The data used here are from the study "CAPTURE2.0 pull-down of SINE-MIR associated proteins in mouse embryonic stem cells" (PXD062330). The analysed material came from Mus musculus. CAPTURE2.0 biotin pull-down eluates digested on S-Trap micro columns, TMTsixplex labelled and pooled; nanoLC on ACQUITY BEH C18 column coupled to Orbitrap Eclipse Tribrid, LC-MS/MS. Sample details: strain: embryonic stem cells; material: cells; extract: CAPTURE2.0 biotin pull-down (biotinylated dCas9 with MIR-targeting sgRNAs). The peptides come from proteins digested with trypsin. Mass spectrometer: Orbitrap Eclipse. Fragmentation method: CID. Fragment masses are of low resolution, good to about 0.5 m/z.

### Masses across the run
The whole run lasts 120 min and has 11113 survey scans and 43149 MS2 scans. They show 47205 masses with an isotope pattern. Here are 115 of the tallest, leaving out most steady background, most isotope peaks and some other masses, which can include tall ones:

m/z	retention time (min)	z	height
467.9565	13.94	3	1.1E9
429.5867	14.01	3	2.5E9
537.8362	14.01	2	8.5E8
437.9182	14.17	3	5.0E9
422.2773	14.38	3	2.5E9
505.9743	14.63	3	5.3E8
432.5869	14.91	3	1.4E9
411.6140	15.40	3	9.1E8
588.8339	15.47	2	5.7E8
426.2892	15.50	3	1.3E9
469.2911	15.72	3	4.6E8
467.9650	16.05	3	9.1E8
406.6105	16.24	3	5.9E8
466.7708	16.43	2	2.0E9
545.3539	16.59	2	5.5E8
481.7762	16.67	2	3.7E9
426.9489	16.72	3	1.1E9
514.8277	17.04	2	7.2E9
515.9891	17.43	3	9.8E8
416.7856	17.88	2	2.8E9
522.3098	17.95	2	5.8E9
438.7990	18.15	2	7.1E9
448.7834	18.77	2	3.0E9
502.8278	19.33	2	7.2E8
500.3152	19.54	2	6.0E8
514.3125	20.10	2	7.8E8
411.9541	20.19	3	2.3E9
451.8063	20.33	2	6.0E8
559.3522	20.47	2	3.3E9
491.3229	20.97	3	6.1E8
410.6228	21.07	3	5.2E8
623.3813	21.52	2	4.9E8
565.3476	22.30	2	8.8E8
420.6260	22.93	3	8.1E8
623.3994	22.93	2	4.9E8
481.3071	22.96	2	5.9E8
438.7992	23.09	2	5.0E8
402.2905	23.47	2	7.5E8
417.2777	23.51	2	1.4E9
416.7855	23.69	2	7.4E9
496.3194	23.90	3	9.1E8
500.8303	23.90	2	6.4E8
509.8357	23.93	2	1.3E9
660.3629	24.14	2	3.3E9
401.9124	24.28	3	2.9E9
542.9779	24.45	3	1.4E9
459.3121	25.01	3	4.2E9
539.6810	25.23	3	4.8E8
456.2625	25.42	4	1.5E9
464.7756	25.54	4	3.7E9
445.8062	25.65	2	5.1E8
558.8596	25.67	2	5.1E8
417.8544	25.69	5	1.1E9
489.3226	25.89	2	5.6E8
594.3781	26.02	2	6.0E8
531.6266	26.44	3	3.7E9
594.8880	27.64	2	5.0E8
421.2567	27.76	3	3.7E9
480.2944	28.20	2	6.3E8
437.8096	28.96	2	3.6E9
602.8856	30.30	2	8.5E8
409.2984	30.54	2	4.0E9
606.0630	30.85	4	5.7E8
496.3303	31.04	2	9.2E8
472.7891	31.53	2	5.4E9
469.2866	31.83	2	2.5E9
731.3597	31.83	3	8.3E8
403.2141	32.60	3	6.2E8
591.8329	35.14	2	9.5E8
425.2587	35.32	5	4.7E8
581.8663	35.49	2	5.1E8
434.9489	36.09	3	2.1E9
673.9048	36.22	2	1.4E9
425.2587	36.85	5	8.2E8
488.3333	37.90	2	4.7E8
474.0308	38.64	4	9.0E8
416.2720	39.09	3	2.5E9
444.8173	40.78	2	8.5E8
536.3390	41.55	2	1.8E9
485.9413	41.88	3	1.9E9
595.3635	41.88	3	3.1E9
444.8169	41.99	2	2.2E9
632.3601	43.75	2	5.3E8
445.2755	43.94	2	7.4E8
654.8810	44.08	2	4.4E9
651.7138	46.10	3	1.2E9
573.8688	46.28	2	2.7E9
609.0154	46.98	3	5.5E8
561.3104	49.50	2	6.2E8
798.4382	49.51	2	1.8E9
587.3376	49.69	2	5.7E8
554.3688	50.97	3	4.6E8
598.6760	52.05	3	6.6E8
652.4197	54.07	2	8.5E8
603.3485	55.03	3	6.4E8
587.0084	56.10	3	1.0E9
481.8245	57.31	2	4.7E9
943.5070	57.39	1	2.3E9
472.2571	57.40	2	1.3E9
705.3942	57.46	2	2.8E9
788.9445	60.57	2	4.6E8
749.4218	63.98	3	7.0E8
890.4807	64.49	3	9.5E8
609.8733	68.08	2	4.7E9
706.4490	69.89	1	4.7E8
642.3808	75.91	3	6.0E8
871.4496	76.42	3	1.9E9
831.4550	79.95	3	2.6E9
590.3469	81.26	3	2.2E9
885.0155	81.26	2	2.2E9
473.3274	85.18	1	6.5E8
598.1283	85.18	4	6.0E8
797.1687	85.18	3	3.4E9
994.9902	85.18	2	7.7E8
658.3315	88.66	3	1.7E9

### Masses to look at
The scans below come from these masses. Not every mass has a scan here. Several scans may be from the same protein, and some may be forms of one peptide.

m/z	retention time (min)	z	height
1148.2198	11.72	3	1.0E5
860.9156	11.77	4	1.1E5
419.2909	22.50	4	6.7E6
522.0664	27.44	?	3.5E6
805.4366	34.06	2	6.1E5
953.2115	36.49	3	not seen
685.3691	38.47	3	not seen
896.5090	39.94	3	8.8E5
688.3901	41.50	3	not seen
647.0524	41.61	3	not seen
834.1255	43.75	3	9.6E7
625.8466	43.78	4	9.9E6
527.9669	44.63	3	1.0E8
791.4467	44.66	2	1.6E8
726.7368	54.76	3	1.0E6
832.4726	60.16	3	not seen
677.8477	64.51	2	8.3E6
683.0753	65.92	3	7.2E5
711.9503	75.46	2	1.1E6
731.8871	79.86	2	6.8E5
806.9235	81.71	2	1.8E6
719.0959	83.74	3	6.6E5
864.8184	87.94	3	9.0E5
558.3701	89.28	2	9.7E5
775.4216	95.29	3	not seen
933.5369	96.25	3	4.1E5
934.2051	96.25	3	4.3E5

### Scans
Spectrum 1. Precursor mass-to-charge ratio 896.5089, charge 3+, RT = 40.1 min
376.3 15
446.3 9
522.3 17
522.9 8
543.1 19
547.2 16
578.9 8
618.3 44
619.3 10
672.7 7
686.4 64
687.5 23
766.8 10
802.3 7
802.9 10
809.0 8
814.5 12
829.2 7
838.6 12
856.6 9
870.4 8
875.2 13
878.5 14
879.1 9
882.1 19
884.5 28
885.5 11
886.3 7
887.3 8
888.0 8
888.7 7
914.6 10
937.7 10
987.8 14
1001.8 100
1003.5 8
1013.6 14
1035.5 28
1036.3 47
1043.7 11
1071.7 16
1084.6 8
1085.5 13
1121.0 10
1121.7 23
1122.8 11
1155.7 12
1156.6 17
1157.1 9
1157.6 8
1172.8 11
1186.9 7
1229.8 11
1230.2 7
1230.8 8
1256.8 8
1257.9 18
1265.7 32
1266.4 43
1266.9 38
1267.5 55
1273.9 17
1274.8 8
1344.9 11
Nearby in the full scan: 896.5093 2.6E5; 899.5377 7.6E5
Hits: {"(tmt)-SETAPVAQAASTATEK(tmt)PAAAK(tmt)": "confident, 99%"}
Source protein: Histone H1.1 (H1-1, P43275)
Ion assignments: y1 376.3 | b2 446.3 | b3 547.2 | b4 618.3 | b4 M+1 619.3 | y5 686.4 | y5 M+1 687.5 | y12^2 802.9 | b6 814.5 | y13-18^2 829.2 | y15^2 937.7 | b16^2 1001.8 | b8 1013.6 | y17^2 1035.5 | y6 1043.7 | b9 1084.6 | b18^2 1085.5 | b19^2 1121.0 | b10 or y7-17 1155.7 | b20^2 1156.6 | y7 1172.8 | y8-17 1256.8 | y8 1273.9 | y8 M+1 1274.8 | y9 1344.9

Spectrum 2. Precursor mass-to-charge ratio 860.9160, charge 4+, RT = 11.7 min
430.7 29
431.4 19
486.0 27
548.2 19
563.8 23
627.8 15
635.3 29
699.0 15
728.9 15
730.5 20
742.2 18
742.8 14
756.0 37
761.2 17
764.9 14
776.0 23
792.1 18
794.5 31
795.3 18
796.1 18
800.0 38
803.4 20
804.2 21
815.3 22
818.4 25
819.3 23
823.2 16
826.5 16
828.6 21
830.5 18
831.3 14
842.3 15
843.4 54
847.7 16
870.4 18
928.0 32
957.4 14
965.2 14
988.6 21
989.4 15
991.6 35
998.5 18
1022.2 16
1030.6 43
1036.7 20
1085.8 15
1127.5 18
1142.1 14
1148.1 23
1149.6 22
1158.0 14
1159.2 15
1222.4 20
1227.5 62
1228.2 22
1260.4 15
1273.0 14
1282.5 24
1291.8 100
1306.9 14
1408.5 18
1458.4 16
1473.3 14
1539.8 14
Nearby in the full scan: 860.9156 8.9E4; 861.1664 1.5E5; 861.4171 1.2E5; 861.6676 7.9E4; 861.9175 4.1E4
Hits: {"(tmt)-QQQQQQQQQQSQQQSQQQQPQSSQGTR": "fairly confident, 90%"}
Source protein: Protein kinase C binding protein 1 (Zmynd8, Q80Y82)
Ion assignments: y8^2 430.7 | y5 548.2 | y6 635.3 | y13^2 730.5 | b10^2 756.0 | y14^2 794.5 | y8-17 843.4 | b5 870.4 | y9 988.6 | y9 M+1 989.4 | b14^2 991.6 | b6 998.5 | y20^2 1158.0 | y21^2 1222.4 | b18^2 1227.5

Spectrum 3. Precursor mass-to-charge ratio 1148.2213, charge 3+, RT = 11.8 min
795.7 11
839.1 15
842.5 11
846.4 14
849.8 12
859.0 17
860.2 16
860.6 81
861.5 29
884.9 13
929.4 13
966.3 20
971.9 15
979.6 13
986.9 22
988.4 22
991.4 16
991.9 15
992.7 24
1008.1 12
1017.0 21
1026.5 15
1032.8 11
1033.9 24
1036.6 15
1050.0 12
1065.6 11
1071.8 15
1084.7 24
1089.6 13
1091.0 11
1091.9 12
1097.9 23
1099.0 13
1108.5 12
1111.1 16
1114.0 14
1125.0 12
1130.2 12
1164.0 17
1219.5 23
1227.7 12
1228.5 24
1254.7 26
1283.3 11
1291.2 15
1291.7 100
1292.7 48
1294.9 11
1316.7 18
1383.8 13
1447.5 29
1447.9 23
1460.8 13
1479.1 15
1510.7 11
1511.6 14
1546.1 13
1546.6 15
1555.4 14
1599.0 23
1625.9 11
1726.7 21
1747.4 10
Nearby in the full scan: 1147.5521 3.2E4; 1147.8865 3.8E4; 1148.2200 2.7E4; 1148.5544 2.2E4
Hits: {"(tmt)-QQQQQQQQQQSQQQSQQQQPQSSQGTR isolated at M+2": "tentative, 55%"}
Source protein: Protein kinase C binding protein 1 (Zmynd8, Q80Y82), if the peptide is right
Ion assignments: y8-18 or a5 842.5 | y8 860.6 | y8 M+1 861.5 | y17^2 966.3 | y9 988.4 | b14^2 991.4 | b7-18 1108.5 | b8 1254.7 | b19^2 1291.2 | b22^2 1447.5 | b10 1510.7

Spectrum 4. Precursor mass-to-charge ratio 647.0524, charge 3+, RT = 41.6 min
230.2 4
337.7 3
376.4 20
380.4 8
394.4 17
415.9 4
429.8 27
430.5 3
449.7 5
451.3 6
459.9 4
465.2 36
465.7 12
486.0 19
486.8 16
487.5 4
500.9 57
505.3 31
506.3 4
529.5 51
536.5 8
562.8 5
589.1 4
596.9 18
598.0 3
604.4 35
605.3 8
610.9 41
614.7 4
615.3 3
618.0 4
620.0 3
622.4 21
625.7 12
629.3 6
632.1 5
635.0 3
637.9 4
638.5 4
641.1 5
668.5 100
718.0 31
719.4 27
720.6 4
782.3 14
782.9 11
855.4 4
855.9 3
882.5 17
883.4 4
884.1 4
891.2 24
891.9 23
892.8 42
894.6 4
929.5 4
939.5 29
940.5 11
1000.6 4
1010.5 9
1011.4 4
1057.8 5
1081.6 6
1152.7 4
Hits: {"(tmt)-K(tmt)SLAAAGYDVEK(tmt)": "confident, 99%"}
Source protein: Histone H1.1 (H1-1, P43275)
Ion assignments: y1 376.4 | b3^2 394.4 | b4^2 429.8 | b5^2 465.2 | b6^2 500.9 | y2 505.3 | y2 M+1 506.3 | b7^2 529.5 | y3 604.4 | y3 M+1 605.3 | b8^2 610.9 | b9^2 668.5 | b10^2 718.0 | y4 719.4 | y4 M+1 720.6 | b11^2 782.3 | y5 882.5 | y5 M+1 883.4 | b5 929.5 | y6 939.5 | y6 M+1 940.5 | b6 1000.6 | y7 1010.5 | y7 M+1 1011.4 | b7 1057.8 | y8 1081.6 | y9 1152.7

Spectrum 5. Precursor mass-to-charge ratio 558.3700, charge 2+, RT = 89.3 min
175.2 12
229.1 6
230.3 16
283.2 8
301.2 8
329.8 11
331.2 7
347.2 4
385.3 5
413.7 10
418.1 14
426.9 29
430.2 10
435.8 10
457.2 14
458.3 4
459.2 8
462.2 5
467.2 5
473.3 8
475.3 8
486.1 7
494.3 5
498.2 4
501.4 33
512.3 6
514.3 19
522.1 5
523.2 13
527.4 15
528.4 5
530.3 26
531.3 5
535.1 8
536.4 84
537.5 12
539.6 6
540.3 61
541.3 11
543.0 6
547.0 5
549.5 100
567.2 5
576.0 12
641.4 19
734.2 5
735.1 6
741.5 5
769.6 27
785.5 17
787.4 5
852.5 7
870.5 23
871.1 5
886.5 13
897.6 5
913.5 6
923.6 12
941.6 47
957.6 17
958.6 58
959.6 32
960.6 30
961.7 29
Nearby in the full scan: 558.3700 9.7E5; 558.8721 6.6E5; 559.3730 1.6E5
Hits: unidentified

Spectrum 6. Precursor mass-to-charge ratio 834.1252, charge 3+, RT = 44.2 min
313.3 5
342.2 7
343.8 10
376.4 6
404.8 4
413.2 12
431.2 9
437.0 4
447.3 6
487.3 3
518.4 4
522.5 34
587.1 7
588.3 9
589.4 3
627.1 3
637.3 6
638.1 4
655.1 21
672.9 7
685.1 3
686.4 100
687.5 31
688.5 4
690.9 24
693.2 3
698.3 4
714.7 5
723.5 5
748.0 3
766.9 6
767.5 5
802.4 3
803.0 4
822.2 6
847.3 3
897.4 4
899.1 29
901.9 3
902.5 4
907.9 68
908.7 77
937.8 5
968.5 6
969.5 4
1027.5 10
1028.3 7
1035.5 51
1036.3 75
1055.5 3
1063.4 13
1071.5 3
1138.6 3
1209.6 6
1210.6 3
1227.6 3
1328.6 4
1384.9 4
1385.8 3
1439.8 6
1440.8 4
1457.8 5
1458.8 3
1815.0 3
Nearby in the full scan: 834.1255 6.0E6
Compared with scan 1, the neutral mass is about 187.15 Da lighter. The peaks in common include scan 1's y1, y5, y15^2 and y17^2. Moved by the same mass, divided by the ion's charge: scan 1's b4 to 431.2, b6 to 627.1, b9 to 897.4, b16^2 to 907.9, b19^2 to 1027.5.
Hits: {"(ac)-SETAPVAQAASTATEK(tmt)PAAAK(tmt)": "confident, 99%"}
Source protein: Histone H1.1 (H1-1, P43275)
Ion assignments: b3-18 342.2 | y5^2 343.8 | y1 376.4 | b4-18 413.2 | b4 431.2 | y2 447.3 | y3 518.4 | y6^2 522.5 | y7^2 587.1 | b6 627.1 | y8^2 637.3 | y9^2 672.9 | y5 686.4 | y5 M+1 687.5 | y17^3 690.9 | b7 698.3 | y10^2 723.5 | y11^2 766.9 | y12^2 802.4 | b9 897.4 | b16-18^2 899.1 | y14^2 901.9 | b16^2 907.9 | y15^2 937.8 | b10 968.5 | b10 M+1 969.5 | b19^2 1027.5 | y17^2 1035.5 | b11 1055.5 | b20^2 1063.4 | b12-18 1138.6 | b13-18 1209.6 | b13-18 M+1 1210.6 | b13 1227.6 | b14 1328.6 | b15-18 1439.8 | b15-18 M+1 1440.8 | b15 1457.8 | b15 M+1 1458.8 | b16 1815.0

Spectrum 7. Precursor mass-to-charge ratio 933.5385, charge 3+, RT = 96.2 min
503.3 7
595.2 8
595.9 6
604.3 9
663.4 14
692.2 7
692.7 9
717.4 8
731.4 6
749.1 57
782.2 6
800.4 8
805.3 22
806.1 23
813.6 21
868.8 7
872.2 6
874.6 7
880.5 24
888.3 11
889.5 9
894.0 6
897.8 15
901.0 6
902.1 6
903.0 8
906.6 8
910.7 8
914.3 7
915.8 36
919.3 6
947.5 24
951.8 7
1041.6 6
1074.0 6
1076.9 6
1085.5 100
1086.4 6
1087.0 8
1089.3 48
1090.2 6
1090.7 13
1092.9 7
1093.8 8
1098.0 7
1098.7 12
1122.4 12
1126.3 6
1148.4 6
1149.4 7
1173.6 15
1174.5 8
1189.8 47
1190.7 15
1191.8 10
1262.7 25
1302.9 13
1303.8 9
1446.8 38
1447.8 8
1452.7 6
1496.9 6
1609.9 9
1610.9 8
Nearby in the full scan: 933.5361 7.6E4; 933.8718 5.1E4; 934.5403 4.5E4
Hits: {"(tmt)-QNLQSFPEPLIIPVLYLTNLTR": "fairly confident, 90%"}
Source protein: Bromodomain adjacent to zinc finger domain protein 1A (Baz1a, O88379)
Ion assignments: y4 503.3 | y5 604.3 | y6 717.4 | b11^2 749.1 | b5 800.4 | b12^2 805.3 | y14^2 813.6 | y7 880.5 | b6 947.5 | b16^2 1041.6 | b17-18^2 1089.3 | b8 1173.6 | b8 M+1 1174.5 | y10 1189.8 | y10 M+1 1190.7 | y11 1302.9 | y11 M+1 1303.8 | b11 1496.9 | b12 1609.9 | b12 M+1 1610.9

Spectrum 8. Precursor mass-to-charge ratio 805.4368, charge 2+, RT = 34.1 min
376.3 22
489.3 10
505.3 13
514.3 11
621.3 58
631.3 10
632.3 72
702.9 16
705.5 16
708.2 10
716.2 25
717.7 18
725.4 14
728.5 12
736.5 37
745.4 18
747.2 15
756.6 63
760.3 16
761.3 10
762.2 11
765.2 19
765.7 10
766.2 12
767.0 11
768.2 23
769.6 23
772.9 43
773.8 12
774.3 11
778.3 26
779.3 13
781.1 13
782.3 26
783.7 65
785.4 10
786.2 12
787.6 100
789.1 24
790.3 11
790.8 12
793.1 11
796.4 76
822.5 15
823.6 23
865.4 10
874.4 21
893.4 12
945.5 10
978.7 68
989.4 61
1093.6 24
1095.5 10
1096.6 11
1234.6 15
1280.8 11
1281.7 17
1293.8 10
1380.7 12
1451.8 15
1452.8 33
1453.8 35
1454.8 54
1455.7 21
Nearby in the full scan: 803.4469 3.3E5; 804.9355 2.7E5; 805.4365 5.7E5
Hits: {"(tmt)-STVDLEDSSAK(tmt)": "confident, 99%"}
Source protein: Biorientation of chromosomes in cell division protein 1-like 1 (Bod1l, E9Q6J5)
Ion assignments: y1 376.3 | a3 489.3 | y4 621.3 | b4 632.3 | y5 736.5 | b5 745.4 | precursor-18^2 796.4 | y6 865.4 | b6 874.4 | y7 978.7 | b7 989.4 | y8 1093.6 | b10 1234.6 | y10 1293.8

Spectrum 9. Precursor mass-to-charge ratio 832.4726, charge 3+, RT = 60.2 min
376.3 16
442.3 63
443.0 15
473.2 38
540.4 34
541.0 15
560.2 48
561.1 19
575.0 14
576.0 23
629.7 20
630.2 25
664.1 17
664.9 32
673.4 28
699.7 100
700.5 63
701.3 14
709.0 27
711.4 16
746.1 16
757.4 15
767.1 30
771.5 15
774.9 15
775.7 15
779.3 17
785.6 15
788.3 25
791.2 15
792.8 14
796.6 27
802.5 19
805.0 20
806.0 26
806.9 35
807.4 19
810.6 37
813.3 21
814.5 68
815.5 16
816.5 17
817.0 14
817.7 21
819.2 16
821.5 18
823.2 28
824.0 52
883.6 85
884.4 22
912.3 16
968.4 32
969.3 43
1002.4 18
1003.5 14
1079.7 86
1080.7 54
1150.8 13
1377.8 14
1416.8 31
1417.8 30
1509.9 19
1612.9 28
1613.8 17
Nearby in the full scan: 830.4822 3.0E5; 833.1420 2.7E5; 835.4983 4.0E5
Hits: {"(tmt)-ELSESVQQQSAPVPLISPK(tmt)": "confident, 99%"}
Source protein: Protein kinase C binding protein 1 (Zmynd8, Q80Y82)
Ion assignments: y1 376.3 | y6^2 442.3 | y2 473.2 | y8^2 540.4 | y3 560.2 | y3 M+1 561.1 | y9^2 576.0 | b9^2 630.2 | y4 673.4 | b11^2 709.0 | b5-18 or b12^2 757.4 | y13-18^2 802.5 | b13^2 806.9 | y6 883.6 | y6 M+1 884.4 | b15^2 912.3 | b16^2 968.4 | y16^2 969.3 | b7 1002.4 | b7 M+1 1003.5 | y8 1079.7 | y8 M+1 1080.7 | y9 1150.8 | b11 1416.8 | b11 M+1 1417.8 | b13 1612.9 | b13 M+1 1613.8

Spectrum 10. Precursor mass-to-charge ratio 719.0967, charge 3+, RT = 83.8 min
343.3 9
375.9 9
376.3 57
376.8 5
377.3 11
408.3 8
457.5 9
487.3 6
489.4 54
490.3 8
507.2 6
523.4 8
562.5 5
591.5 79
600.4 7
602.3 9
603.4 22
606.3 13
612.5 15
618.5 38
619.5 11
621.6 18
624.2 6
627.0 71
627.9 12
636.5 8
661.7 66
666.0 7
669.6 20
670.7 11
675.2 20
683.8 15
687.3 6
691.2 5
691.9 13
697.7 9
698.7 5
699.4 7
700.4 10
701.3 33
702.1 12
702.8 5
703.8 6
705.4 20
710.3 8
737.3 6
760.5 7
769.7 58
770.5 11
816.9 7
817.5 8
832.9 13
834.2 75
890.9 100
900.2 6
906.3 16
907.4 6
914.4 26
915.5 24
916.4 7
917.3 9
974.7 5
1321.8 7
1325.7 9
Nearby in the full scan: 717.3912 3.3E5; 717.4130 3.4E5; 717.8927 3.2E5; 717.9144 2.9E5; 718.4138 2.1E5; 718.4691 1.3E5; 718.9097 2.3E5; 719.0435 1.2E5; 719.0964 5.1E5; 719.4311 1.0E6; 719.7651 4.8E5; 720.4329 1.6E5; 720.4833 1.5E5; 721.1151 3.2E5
Hits: {"(tmt)-LPPYDVPGIASVVELK(tmt)": "confident, 99%"}
Source protein: Nuclear pore complex protein Nup160 (Nup160, Q9Z0W3)
Ion assignments: b1 343.3 | y1 376.3 | y2 489.4 | y2 M+1 490.3 | b9^2 591.5 | y3-18 600.4 | y10-18^2 612.5 | y3 618.5 | y3 M+1 619.5 | y10^2 621.6 | b10^2 627.0 | b11-18^2 661.7 | y4-18 699.4 | b4 700.4 | b13-18^2 760.5 | b13^2 769.7 | b14^2 834.2 | b15^2 890.9 | b6 914.4 | y7 974.7 | b11-18 1321.8

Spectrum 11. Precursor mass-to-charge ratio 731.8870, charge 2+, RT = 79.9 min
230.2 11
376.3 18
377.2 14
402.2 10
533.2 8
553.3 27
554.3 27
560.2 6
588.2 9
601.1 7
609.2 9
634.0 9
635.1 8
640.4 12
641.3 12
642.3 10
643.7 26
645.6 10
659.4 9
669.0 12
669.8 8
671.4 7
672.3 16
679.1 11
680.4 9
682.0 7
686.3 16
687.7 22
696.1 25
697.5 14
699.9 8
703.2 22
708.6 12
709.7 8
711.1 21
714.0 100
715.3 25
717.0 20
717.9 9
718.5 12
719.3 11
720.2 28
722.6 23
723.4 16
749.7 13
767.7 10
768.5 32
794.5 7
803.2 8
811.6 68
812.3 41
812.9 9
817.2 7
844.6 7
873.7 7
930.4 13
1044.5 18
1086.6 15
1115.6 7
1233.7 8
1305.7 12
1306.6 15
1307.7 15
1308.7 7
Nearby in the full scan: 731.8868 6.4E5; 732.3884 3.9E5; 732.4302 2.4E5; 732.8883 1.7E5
Hits: {"(tmt)-FGVFNYSPFR": "tentative, 60%"}
Source protein: Protein kinase C binding protein 1 (Zmynd8, Q80Y82), if the peptide is right
Ion assignments: y3-17 402.2 | b3 533.2 | b4 680.4 | b5 794.5 | y7 930.4 | b7 1044.5 | y9 1086.6

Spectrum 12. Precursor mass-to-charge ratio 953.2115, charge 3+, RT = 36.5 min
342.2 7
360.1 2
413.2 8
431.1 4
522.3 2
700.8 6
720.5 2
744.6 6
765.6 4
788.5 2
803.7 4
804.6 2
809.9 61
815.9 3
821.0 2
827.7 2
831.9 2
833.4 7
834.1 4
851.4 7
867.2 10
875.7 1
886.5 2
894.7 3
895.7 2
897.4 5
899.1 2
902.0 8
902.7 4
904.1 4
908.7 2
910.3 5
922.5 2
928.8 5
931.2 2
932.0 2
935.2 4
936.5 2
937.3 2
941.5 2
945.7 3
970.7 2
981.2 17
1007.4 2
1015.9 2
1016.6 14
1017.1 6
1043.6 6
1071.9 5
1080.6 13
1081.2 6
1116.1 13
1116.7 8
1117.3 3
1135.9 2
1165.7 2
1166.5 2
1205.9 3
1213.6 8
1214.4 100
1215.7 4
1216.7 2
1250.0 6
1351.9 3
Against scan 6, the neutral mass is about 357.26 Da heavier. The peaks in common include that scan's b4 and b9. Moved by the same mass, divided by the ion's charge: that scan's y5 to 1043.6 (y6 here), y5^2 to 522.3 (y6^2 here), y7^2 to 765.6 (y8^2 here), y10^2 to 902.0 (y11^2 here), y11^2 to 945.7 (y12^2 here).
Hits: {"(ac)-SETAPVAQAASTATEK(tmt)PAAAK(tmt)K(tmt)": "confident, 99%"}
Source protein: Histone H1.1 (H1-1, P43275)
Ion assignments: b3-18 342.2 | b3 360.1 | b4-18 413.2 | b4 431.1 | y6^2 522.3 | y8^2 765.6 | y18^3 809.9 | y20^3 867.2 | b9 897.4 | y11^2 902.0 | y12^2 945.7 | y13^2 981.2 | y14^2 1016.6 | y6 1043.6 | y15^2 1080.6 | y16^2 1116.1 | y17^2 1165.7 | y18^2 1214.4 | y19^2 1250.0

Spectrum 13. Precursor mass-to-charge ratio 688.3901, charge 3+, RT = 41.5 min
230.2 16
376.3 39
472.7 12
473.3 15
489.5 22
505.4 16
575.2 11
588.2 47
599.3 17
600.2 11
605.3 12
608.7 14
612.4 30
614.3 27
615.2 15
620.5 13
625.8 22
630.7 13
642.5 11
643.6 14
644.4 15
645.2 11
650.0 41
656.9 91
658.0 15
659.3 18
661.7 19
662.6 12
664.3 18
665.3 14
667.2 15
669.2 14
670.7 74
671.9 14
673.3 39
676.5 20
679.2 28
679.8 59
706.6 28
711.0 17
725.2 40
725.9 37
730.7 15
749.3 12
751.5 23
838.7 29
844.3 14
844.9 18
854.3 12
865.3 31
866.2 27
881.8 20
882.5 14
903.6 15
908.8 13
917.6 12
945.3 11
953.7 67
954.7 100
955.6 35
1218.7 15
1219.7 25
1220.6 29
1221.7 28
Hits: {"(tmt)-ASPEPEK(tmt)DFVEK(tmt)": "confident, 99%"}
Source protein: Protein kinase C binding protein 1 (Zmynd8, Q80Y82)
Ion assignments: y1 376.3 | y2 505.4 | b7^2 599.3 | y6^2 612.4 | b4 614.3 | b8^2 656.9 | y8^2 725.2 | b9^2 730.7 | y4 751.5 | y10^2 838.7 | b11^2 844.9 | y11^2 881.8

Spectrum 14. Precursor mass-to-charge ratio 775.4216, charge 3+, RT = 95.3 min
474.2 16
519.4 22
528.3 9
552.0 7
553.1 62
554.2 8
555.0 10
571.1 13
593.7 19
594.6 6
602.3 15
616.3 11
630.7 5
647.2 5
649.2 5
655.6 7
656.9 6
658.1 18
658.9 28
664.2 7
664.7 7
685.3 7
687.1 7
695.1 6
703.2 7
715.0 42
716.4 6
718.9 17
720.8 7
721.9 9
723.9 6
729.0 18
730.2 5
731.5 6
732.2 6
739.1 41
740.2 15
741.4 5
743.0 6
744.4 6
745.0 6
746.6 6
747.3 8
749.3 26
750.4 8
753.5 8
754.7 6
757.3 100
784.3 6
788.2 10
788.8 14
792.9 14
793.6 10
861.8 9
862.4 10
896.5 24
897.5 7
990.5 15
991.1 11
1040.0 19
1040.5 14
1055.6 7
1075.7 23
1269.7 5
Hits: {"(tmt)-LVSSPQTIMELFFQEVAR": "fairly confident, 90%"}
Source protein: Nuclear pore complex protein Nup160 (Nup160, Q9Z0W3)
Ion assignments: y4 474.2 | b9^2 593.7 | y5 602.3 | b4 616.3 | b11^2 715.0 | y6 749.3 | y6 M+1 750.4 | b12^2 788.8 | b13^2 862.4 | y7 896.5 | y7 M+1 897.5 | b15^2 990.5 | b16^2 1040.0 | b8 1055.6 | b17^2 1075.7 | y10 1269.7

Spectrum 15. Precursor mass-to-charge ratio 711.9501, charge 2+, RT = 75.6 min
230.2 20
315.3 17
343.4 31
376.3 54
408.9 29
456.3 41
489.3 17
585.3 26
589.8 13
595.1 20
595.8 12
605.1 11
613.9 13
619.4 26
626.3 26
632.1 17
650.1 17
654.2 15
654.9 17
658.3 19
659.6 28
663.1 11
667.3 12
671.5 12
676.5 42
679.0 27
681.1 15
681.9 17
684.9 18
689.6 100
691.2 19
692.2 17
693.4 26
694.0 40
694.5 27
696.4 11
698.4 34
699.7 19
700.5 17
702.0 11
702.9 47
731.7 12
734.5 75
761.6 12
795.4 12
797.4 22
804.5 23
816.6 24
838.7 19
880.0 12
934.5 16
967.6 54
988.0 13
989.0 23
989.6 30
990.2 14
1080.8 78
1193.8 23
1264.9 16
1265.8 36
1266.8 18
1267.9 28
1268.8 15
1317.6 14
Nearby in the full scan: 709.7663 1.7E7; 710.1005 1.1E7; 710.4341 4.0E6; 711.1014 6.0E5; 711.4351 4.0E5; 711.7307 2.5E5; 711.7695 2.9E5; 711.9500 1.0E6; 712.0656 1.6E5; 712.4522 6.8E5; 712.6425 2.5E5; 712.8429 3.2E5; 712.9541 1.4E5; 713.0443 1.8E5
Hits: {"(tmt)-ILYDSLLK(tmt)": "confident, 99%"}
Source protein: Centrosomal protein of 55 kDa (Cep55, Q8BT07)
Ion assignments: a1 315.3 | b1 343.4 | y1 376.3 | b2 456.3 | y2 489.3 | b3 619.4 | y4-18 671.5 | y4 689.6 | precursor-18^2 702.9 | b4 734.5 | y5 804.5 | b6 934.5 | y6 967.6 | y7 1080.8

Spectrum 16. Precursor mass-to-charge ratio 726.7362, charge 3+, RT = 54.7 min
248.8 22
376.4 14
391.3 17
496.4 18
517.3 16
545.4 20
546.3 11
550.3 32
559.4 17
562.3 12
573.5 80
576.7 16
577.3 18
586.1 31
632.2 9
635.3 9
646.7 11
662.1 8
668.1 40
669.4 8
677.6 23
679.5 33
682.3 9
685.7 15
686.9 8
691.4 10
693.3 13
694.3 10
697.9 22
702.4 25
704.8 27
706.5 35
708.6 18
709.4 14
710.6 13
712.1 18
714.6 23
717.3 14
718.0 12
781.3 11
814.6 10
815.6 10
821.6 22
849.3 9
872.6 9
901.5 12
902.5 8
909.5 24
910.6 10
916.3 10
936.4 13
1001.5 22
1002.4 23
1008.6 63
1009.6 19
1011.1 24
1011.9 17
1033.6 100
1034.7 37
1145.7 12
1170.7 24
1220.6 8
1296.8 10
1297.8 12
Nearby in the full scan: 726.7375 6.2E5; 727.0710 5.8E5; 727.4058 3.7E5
Hits: {"(tmt)-ELWRIQDVM(ox)EGLSK(tmt)": "fairly confident, 95%"}
Source protein: Pleckstrin homology domain containing, family A member 5 (Plekha5, E9Q6H8)
Ion assignments: y1 376.4 | y3-17 559.4 | y8^2 562.3 | b7^2 586.1 | b8^2 635.3 | b4 814.6 | y6 909.5 | y7 1008.6 | y7 M+1 1009.6 | b7 1170.7

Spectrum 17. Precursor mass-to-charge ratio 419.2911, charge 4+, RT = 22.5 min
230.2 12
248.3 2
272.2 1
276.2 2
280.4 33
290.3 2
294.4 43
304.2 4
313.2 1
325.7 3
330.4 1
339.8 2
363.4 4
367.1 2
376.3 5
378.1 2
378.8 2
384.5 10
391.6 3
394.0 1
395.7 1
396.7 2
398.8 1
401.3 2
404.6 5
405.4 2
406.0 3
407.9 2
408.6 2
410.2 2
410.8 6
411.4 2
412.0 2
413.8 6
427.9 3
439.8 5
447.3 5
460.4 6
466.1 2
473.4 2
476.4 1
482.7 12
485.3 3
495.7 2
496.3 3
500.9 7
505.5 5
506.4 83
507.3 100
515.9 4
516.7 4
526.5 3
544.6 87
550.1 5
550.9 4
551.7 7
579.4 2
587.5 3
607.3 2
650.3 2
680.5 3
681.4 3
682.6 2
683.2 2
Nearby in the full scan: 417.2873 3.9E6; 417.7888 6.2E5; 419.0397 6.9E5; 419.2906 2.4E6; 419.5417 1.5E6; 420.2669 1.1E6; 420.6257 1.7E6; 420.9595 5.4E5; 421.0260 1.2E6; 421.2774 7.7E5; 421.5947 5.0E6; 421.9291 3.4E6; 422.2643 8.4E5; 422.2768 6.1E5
Hits: {"(tmt)-K(tmt)PAVSK(tmt)K(tmt)": "confident, 98%"}
Source protein: Histone H1.1 (H1-1, P43275)
Ion assignments: b1^2 294.4 | y1 376.3 | y6^2 544.6 | b1 587.5

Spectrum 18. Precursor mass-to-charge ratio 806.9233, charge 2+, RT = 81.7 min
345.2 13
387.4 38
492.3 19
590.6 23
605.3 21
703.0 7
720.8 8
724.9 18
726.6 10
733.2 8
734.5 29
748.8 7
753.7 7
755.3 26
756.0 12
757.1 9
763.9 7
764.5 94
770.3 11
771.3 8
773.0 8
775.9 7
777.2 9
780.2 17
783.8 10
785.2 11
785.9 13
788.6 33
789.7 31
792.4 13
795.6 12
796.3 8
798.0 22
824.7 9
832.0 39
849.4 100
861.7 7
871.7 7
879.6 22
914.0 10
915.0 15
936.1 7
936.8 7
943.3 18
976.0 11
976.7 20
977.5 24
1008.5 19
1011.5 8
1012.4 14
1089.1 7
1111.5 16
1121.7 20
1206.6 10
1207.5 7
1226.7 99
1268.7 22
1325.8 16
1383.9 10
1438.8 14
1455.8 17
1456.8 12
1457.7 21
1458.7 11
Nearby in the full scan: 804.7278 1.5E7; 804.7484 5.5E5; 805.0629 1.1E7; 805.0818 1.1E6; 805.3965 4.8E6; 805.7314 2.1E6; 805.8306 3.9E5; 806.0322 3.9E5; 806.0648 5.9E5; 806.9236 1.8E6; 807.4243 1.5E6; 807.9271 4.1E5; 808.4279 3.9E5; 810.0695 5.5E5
Hits: {"(tmt)-DFIEDYVDVLR": "confident, 99%"}
Source protein: Bromodomain adjacent to zinc finger domain protein 1A (Baz1a, O88379)
Ion assignments: b1 345.2 | y3 387.4 | b2 492.3 | b3 605.3 | b4 734.5 | y6 764.5 | precursor-18^2 798.0 | b5 849.4 | y7 879.6 | y8 1008.5 | b7 1111.5 | y9 1121.7 | b8 1226.7 | y10 1268.7 | b9 1325.8 | b10 1438.8

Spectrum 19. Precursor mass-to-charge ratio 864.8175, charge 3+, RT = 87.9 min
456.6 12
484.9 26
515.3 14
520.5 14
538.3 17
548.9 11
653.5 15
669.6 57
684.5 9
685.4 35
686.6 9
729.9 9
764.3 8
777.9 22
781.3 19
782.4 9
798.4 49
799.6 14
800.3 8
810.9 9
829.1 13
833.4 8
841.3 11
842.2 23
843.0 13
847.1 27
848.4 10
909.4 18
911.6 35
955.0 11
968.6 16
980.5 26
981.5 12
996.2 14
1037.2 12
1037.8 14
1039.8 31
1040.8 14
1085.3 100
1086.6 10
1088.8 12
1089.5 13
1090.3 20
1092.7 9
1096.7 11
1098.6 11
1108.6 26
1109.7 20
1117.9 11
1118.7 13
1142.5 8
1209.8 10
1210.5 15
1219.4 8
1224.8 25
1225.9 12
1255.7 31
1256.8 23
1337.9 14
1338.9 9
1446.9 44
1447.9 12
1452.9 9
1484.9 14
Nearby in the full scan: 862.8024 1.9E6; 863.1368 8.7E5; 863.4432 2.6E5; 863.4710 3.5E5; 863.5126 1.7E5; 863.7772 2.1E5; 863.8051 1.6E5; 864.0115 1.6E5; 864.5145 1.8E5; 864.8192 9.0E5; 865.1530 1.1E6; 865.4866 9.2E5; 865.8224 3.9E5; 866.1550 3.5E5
Hits: {"(tmt)-LGDAVILGAGQLFQAQQDLLHR": "confident, 99%"}
Source protein: Nuclear pore complex protein Nup160 (Nup160, Q9Z0W3)
Ion assignments: b3 515.3 | y4 538.3 | y5 653.5 | b12^2 669.6 | b5 685.4 | b5 M+1 686.6 | y6 781.3 | y6 M+1 782.4 | b6 798.4 | b6 M+1 799.6 | b15^2 843.0 | y7 909.4 | b7 911.6 | y17^2 955.0 | b8 968.6 | y8 980.5 | y8 M+1 981.5 | y19^2 1039.8 | b10 1096.7 | y9 1108.6 | y9 M+1 1109.7 | b21^2 1209.8 | b11 1224.8 | b11 M+1 1225.9 | y10 1255.7 | y10 M+1 1256.8 | b12 1337.9 | b12 M+1 1338.9 | b13 1484.9

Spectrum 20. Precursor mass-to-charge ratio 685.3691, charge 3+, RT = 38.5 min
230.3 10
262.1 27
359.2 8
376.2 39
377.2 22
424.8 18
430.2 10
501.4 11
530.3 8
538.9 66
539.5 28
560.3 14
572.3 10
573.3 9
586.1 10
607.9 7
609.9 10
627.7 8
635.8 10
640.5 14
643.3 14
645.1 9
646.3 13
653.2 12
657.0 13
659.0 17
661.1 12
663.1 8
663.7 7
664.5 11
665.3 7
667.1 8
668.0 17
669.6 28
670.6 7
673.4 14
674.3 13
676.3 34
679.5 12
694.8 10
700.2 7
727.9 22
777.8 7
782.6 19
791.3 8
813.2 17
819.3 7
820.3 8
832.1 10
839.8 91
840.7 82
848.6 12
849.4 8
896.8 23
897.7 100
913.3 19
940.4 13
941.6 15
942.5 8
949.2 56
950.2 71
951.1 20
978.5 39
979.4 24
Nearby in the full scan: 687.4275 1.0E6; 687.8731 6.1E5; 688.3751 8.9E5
Hits: {"(tmt)-SLAAAGYDVEK(tmt)N(deam)NSR": "fairly confident, 95%"}
Source protein: Histone H1.1 (H1-1, P43275)
Ion assignments: y2 262.1 | y3-17 359.2 | y3 376.2 | y5^2 424.8 | b2 430.2 | b3 501.4 | y7^2 538.9 | b9^2 539.5 | b4 572.3 | b5 643.3 | precursor-18^3 679.5 | b6 700.2 | y12^2 777.8 | b11^2 782.6 | y13^2 813.2 | b12^2 839.8 | y5 848.6 | b13^2 896.8 | b14^2 940.4 | b8 978.5 | b8 M+1 979.4

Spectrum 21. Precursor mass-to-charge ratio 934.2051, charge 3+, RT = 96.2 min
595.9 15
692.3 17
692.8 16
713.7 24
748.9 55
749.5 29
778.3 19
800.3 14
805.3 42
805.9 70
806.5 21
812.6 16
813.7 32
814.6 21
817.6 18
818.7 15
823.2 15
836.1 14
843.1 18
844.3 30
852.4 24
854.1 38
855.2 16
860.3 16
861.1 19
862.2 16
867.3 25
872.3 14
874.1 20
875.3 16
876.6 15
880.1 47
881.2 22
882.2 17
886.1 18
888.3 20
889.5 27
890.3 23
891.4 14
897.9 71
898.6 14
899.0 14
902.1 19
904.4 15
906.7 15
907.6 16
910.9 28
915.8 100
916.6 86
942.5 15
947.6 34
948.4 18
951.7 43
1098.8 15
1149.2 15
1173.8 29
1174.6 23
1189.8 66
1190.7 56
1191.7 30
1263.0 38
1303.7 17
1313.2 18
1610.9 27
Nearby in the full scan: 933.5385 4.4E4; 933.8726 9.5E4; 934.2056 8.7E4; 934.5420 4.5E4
Hits: {"(tmt)-QNLQSFPEPLIIPVLYLTNLTR isolated at M+2": "leaning, 70%"}
Source protein: Bromodomain adjacent to zinc finger domain protein 1A (Baz1a, O88379), if the peptide is right
Ion assignments: b11^2 748.9 | b12^2 805.9 | y14^2 813.7 | b13^2 854.1 | b6 947.6 | b6 M+1 948.4 | b8 1173.8 | b8 M+1 1174.6 | y10 1189.8 | y10 M+1 1190.7 | b21^2 1313.2

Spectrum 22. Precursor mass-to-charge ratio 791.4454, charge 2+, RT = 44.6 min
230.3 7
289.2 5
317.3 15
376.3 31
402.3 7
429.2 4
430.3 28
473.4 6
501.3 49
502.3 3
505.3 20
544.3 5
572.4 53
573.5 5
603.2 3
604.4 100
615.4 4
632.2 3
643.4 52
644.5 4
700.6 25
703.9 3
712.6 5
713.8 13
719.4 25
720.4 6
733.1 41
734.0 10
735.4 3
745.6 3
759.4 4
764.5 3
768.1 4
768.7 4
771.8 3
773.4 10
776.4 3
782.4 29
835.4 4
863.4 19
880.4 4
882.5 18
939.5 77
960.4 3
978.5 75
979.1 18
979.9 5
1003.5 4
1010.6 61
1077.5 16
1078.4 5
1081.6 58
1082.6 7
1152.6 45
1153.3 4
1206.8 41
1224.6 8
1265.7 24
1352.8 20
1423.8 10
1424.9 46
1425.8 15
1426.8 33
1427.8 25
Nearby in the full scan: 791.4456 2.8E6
Relative to scan 4, this peptide measures about 357.26 Da lighter. Recurring here: scan 4's y2, y3, y4, y5, y6, y7, y8 and y9. Shifted by that mass: that scan's b5 to 572.4 (b4 here), b6 to 643.4 (b5 here), b7 to 700.6 (b6 here).
Hits: {"(tmt)-SLAAAGYDVEK(tmt)": "confident, 99%"}
Source protein: Histone H1.1 (H1-1, P43275)
Ion assignments: a1 289.2 | b1 317.3 | y1 376.3 | a2 402.3 | b2 430.3 | a3 473.4 | b3 501.3 | b3 M+1 502.3 | y2 505.3 | a4 544.3 | b4 572.4 | b4 M+1 573.5 | y3 604.4 | a5 615.4 | b5 643.4 | b5 M+1 644.5 | b6 700.6 | y4 719.4 | y4 M+1 720.4 | precursor-18^2 782.4 | b7 863.4 | y5 882.5 | y6 939.5 | b8-18 960.4 | b8 978.5 | y7 1010.6 | b9 1077.5 | b9 M+1 1078.4 | y8 1081.6 | y8 M+1 1082.6 | y9 1152.6 | b10 1206.8 | y10 1265.7

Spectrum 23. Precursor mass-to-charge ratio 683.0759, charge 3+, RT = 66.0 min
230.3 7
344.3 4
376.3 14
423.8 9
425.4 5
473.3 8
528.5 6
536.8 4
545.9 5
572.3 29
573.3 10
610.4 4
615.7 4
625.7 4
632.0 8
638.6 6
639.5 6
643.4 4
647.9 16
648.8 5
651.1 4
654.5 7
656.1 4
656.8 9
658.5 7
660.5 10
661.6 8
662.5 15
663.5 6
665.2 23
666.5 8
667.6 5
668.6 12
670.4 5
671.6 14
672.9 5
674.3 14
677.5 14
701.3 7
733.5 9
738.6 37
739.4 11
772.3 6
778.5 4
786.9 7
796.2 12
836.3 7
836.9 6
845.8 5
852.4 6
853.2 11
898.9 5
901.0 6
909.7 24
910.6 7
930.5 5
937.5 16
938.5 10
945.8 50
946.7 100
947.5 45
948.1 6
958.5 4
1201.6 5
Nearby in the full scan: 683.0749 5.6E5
Hits: {"(tmt)-NLDLSWNELK(tmt)K(tmt)": "confident, 99%"}
Source protein: Nuclear pore complex protein Nup160 (Nup160, Q9Z0W3)
Ion assignments: b1 344.3 | y1 376.3 | y3^2 423.8 | b3 572.3 | b3 M+1 573.3 | y6^2 638.6 | precursor-18^3 677.5 | y2 733.5 | y8^2 738.6 | b5 772.3 | y9^2 796.2 | b6 958.5 | b8 1201.6

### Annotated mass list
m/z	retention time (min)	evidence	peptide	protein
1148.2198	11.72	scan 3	(tmt)-QQQQQQQQQQSQQQSQQQQPQSSQGTR isolated at M+2 (uncertain)	Zmynd8, if the peptide is right
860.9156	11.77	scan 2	(tmt)-QQQQQQQQQQSQQQSQQQQPQSSQGTR	Zmynd8
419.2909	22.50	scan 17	(tmt)-K(tmt)PAVSK(tmt)K(tmt)	H1-1
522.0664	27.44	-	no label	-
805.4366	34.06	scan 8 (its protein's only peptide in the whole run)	(tmt)-STVDLEDSSAK(tmt)	Bod1l (rests on one peptide)
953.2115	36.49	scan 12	(ac)-SETAPVAQAASTATEK(tmt)PAAAK(tmt)K(tmt)	H1-1
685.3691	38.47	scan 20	(tmt)-SLAAAGYDVEK(tmt)N(deam)NSR	H1-1
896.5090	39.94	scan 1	(tmt)-SETAPVAQAASTATEK(tmt)PAAAK(tmt)	H1-1
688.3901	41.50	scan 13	(tmt)-ASPEPEK(tmt)DFVEK(tmt)	Zmynd8
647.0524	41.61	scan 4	(tmt)-K(tmt)SLAAAGYDVEK(tmt)	H1-1
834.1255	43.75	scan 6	(ac)-SETAPVAQAASTATEK(tmt)PAAAK(tmt)	H1-1
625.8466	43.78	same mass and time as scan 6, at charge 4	(ac)-SETAPVAQAASTATEK(tmt)PAAAK(tmt)	H1-1
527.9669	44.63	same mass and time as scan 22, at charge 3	(tmt)-SLAAAGYDVEK(tmt)	H1-1
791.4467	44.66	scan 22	(tmt)-SLAAAGYDVEK(tmt)	H1-1
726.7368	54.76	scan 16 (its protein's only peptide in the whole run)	(tmt)-ELWRIQDVM(ox)EGLSK(tmt)	Plekha5 (rests on one peptide)
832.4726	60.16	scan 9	(tmt)-ELSESVQQQSAPVPLISPK(tmt)	Zmynd8
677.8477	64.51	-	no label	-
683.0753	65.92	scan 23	(tmt)-NLDLSWNELK(tmt)K(tmt)	Nup160
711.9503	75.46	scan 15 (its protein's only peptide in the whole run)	(tmt)-ILYDSLLK(tmt)	Cep55 (rests on one peptide)
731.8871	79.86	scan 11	(tmt)-FGVFNYSPFR (uncertain)	Zmynd8, if the peptide is right
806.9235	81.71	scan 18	(tmt)-DFIEDYVDVLR	Baz1a
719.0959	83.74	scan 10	(tmt)-LPPYDVPGIASVVELK(tmt)	Nup160
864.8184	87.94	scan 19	(tmt)-LGDAVILGAGQLFQAQQDLLHR	Nup160
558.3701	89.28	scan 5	no label	-
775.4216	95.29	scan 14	(tmt)-LVSSPQTIMELFFQEVAR	Nup160
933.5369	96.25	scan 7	(tmt)-QNLQSFPEPLIIPVLYLTNLTR	Baz1a
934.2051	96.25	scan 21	(tmt)-QNLQSFPEPLIIPVLYLTNLTR isolated at M+2 (uncertain)	Baz1a, if the peptide is right

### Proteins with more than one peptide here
- Scans 1, 4, 6, 12, 17, 20 and 22: 6 peptides of Histone H1.1 (H1-1, P43275). These scans cover residues 2-23, 66-81 and 155-161 of its 213 residues.
- Scans 2, 9 and 13: 3 peptides of Protein kinase C binding protein 1 (Zmynd8, Q80Y82). These scans cover residues 557-575, 693-704 and 870-896 of its 1255 residues. Scans 3 and 11 may belong here too.
- Scans 7 and 18: 2 peptides of Bromodomain adjacent to zinc finger domain protein 1A (Baz1a, O88379). These scans cover residues 76-97 and 633-643 of its 1555 residues. Scan 21 may belong here too.
- Scans 10, 14, 19 and 23: 4 peptides of Nuclear pore complex protein Nup160 (Nup160, Q9Z0W3). These scans cover residues 209-224, 452-462, 710-731 and 781-798 of its 1402 residues.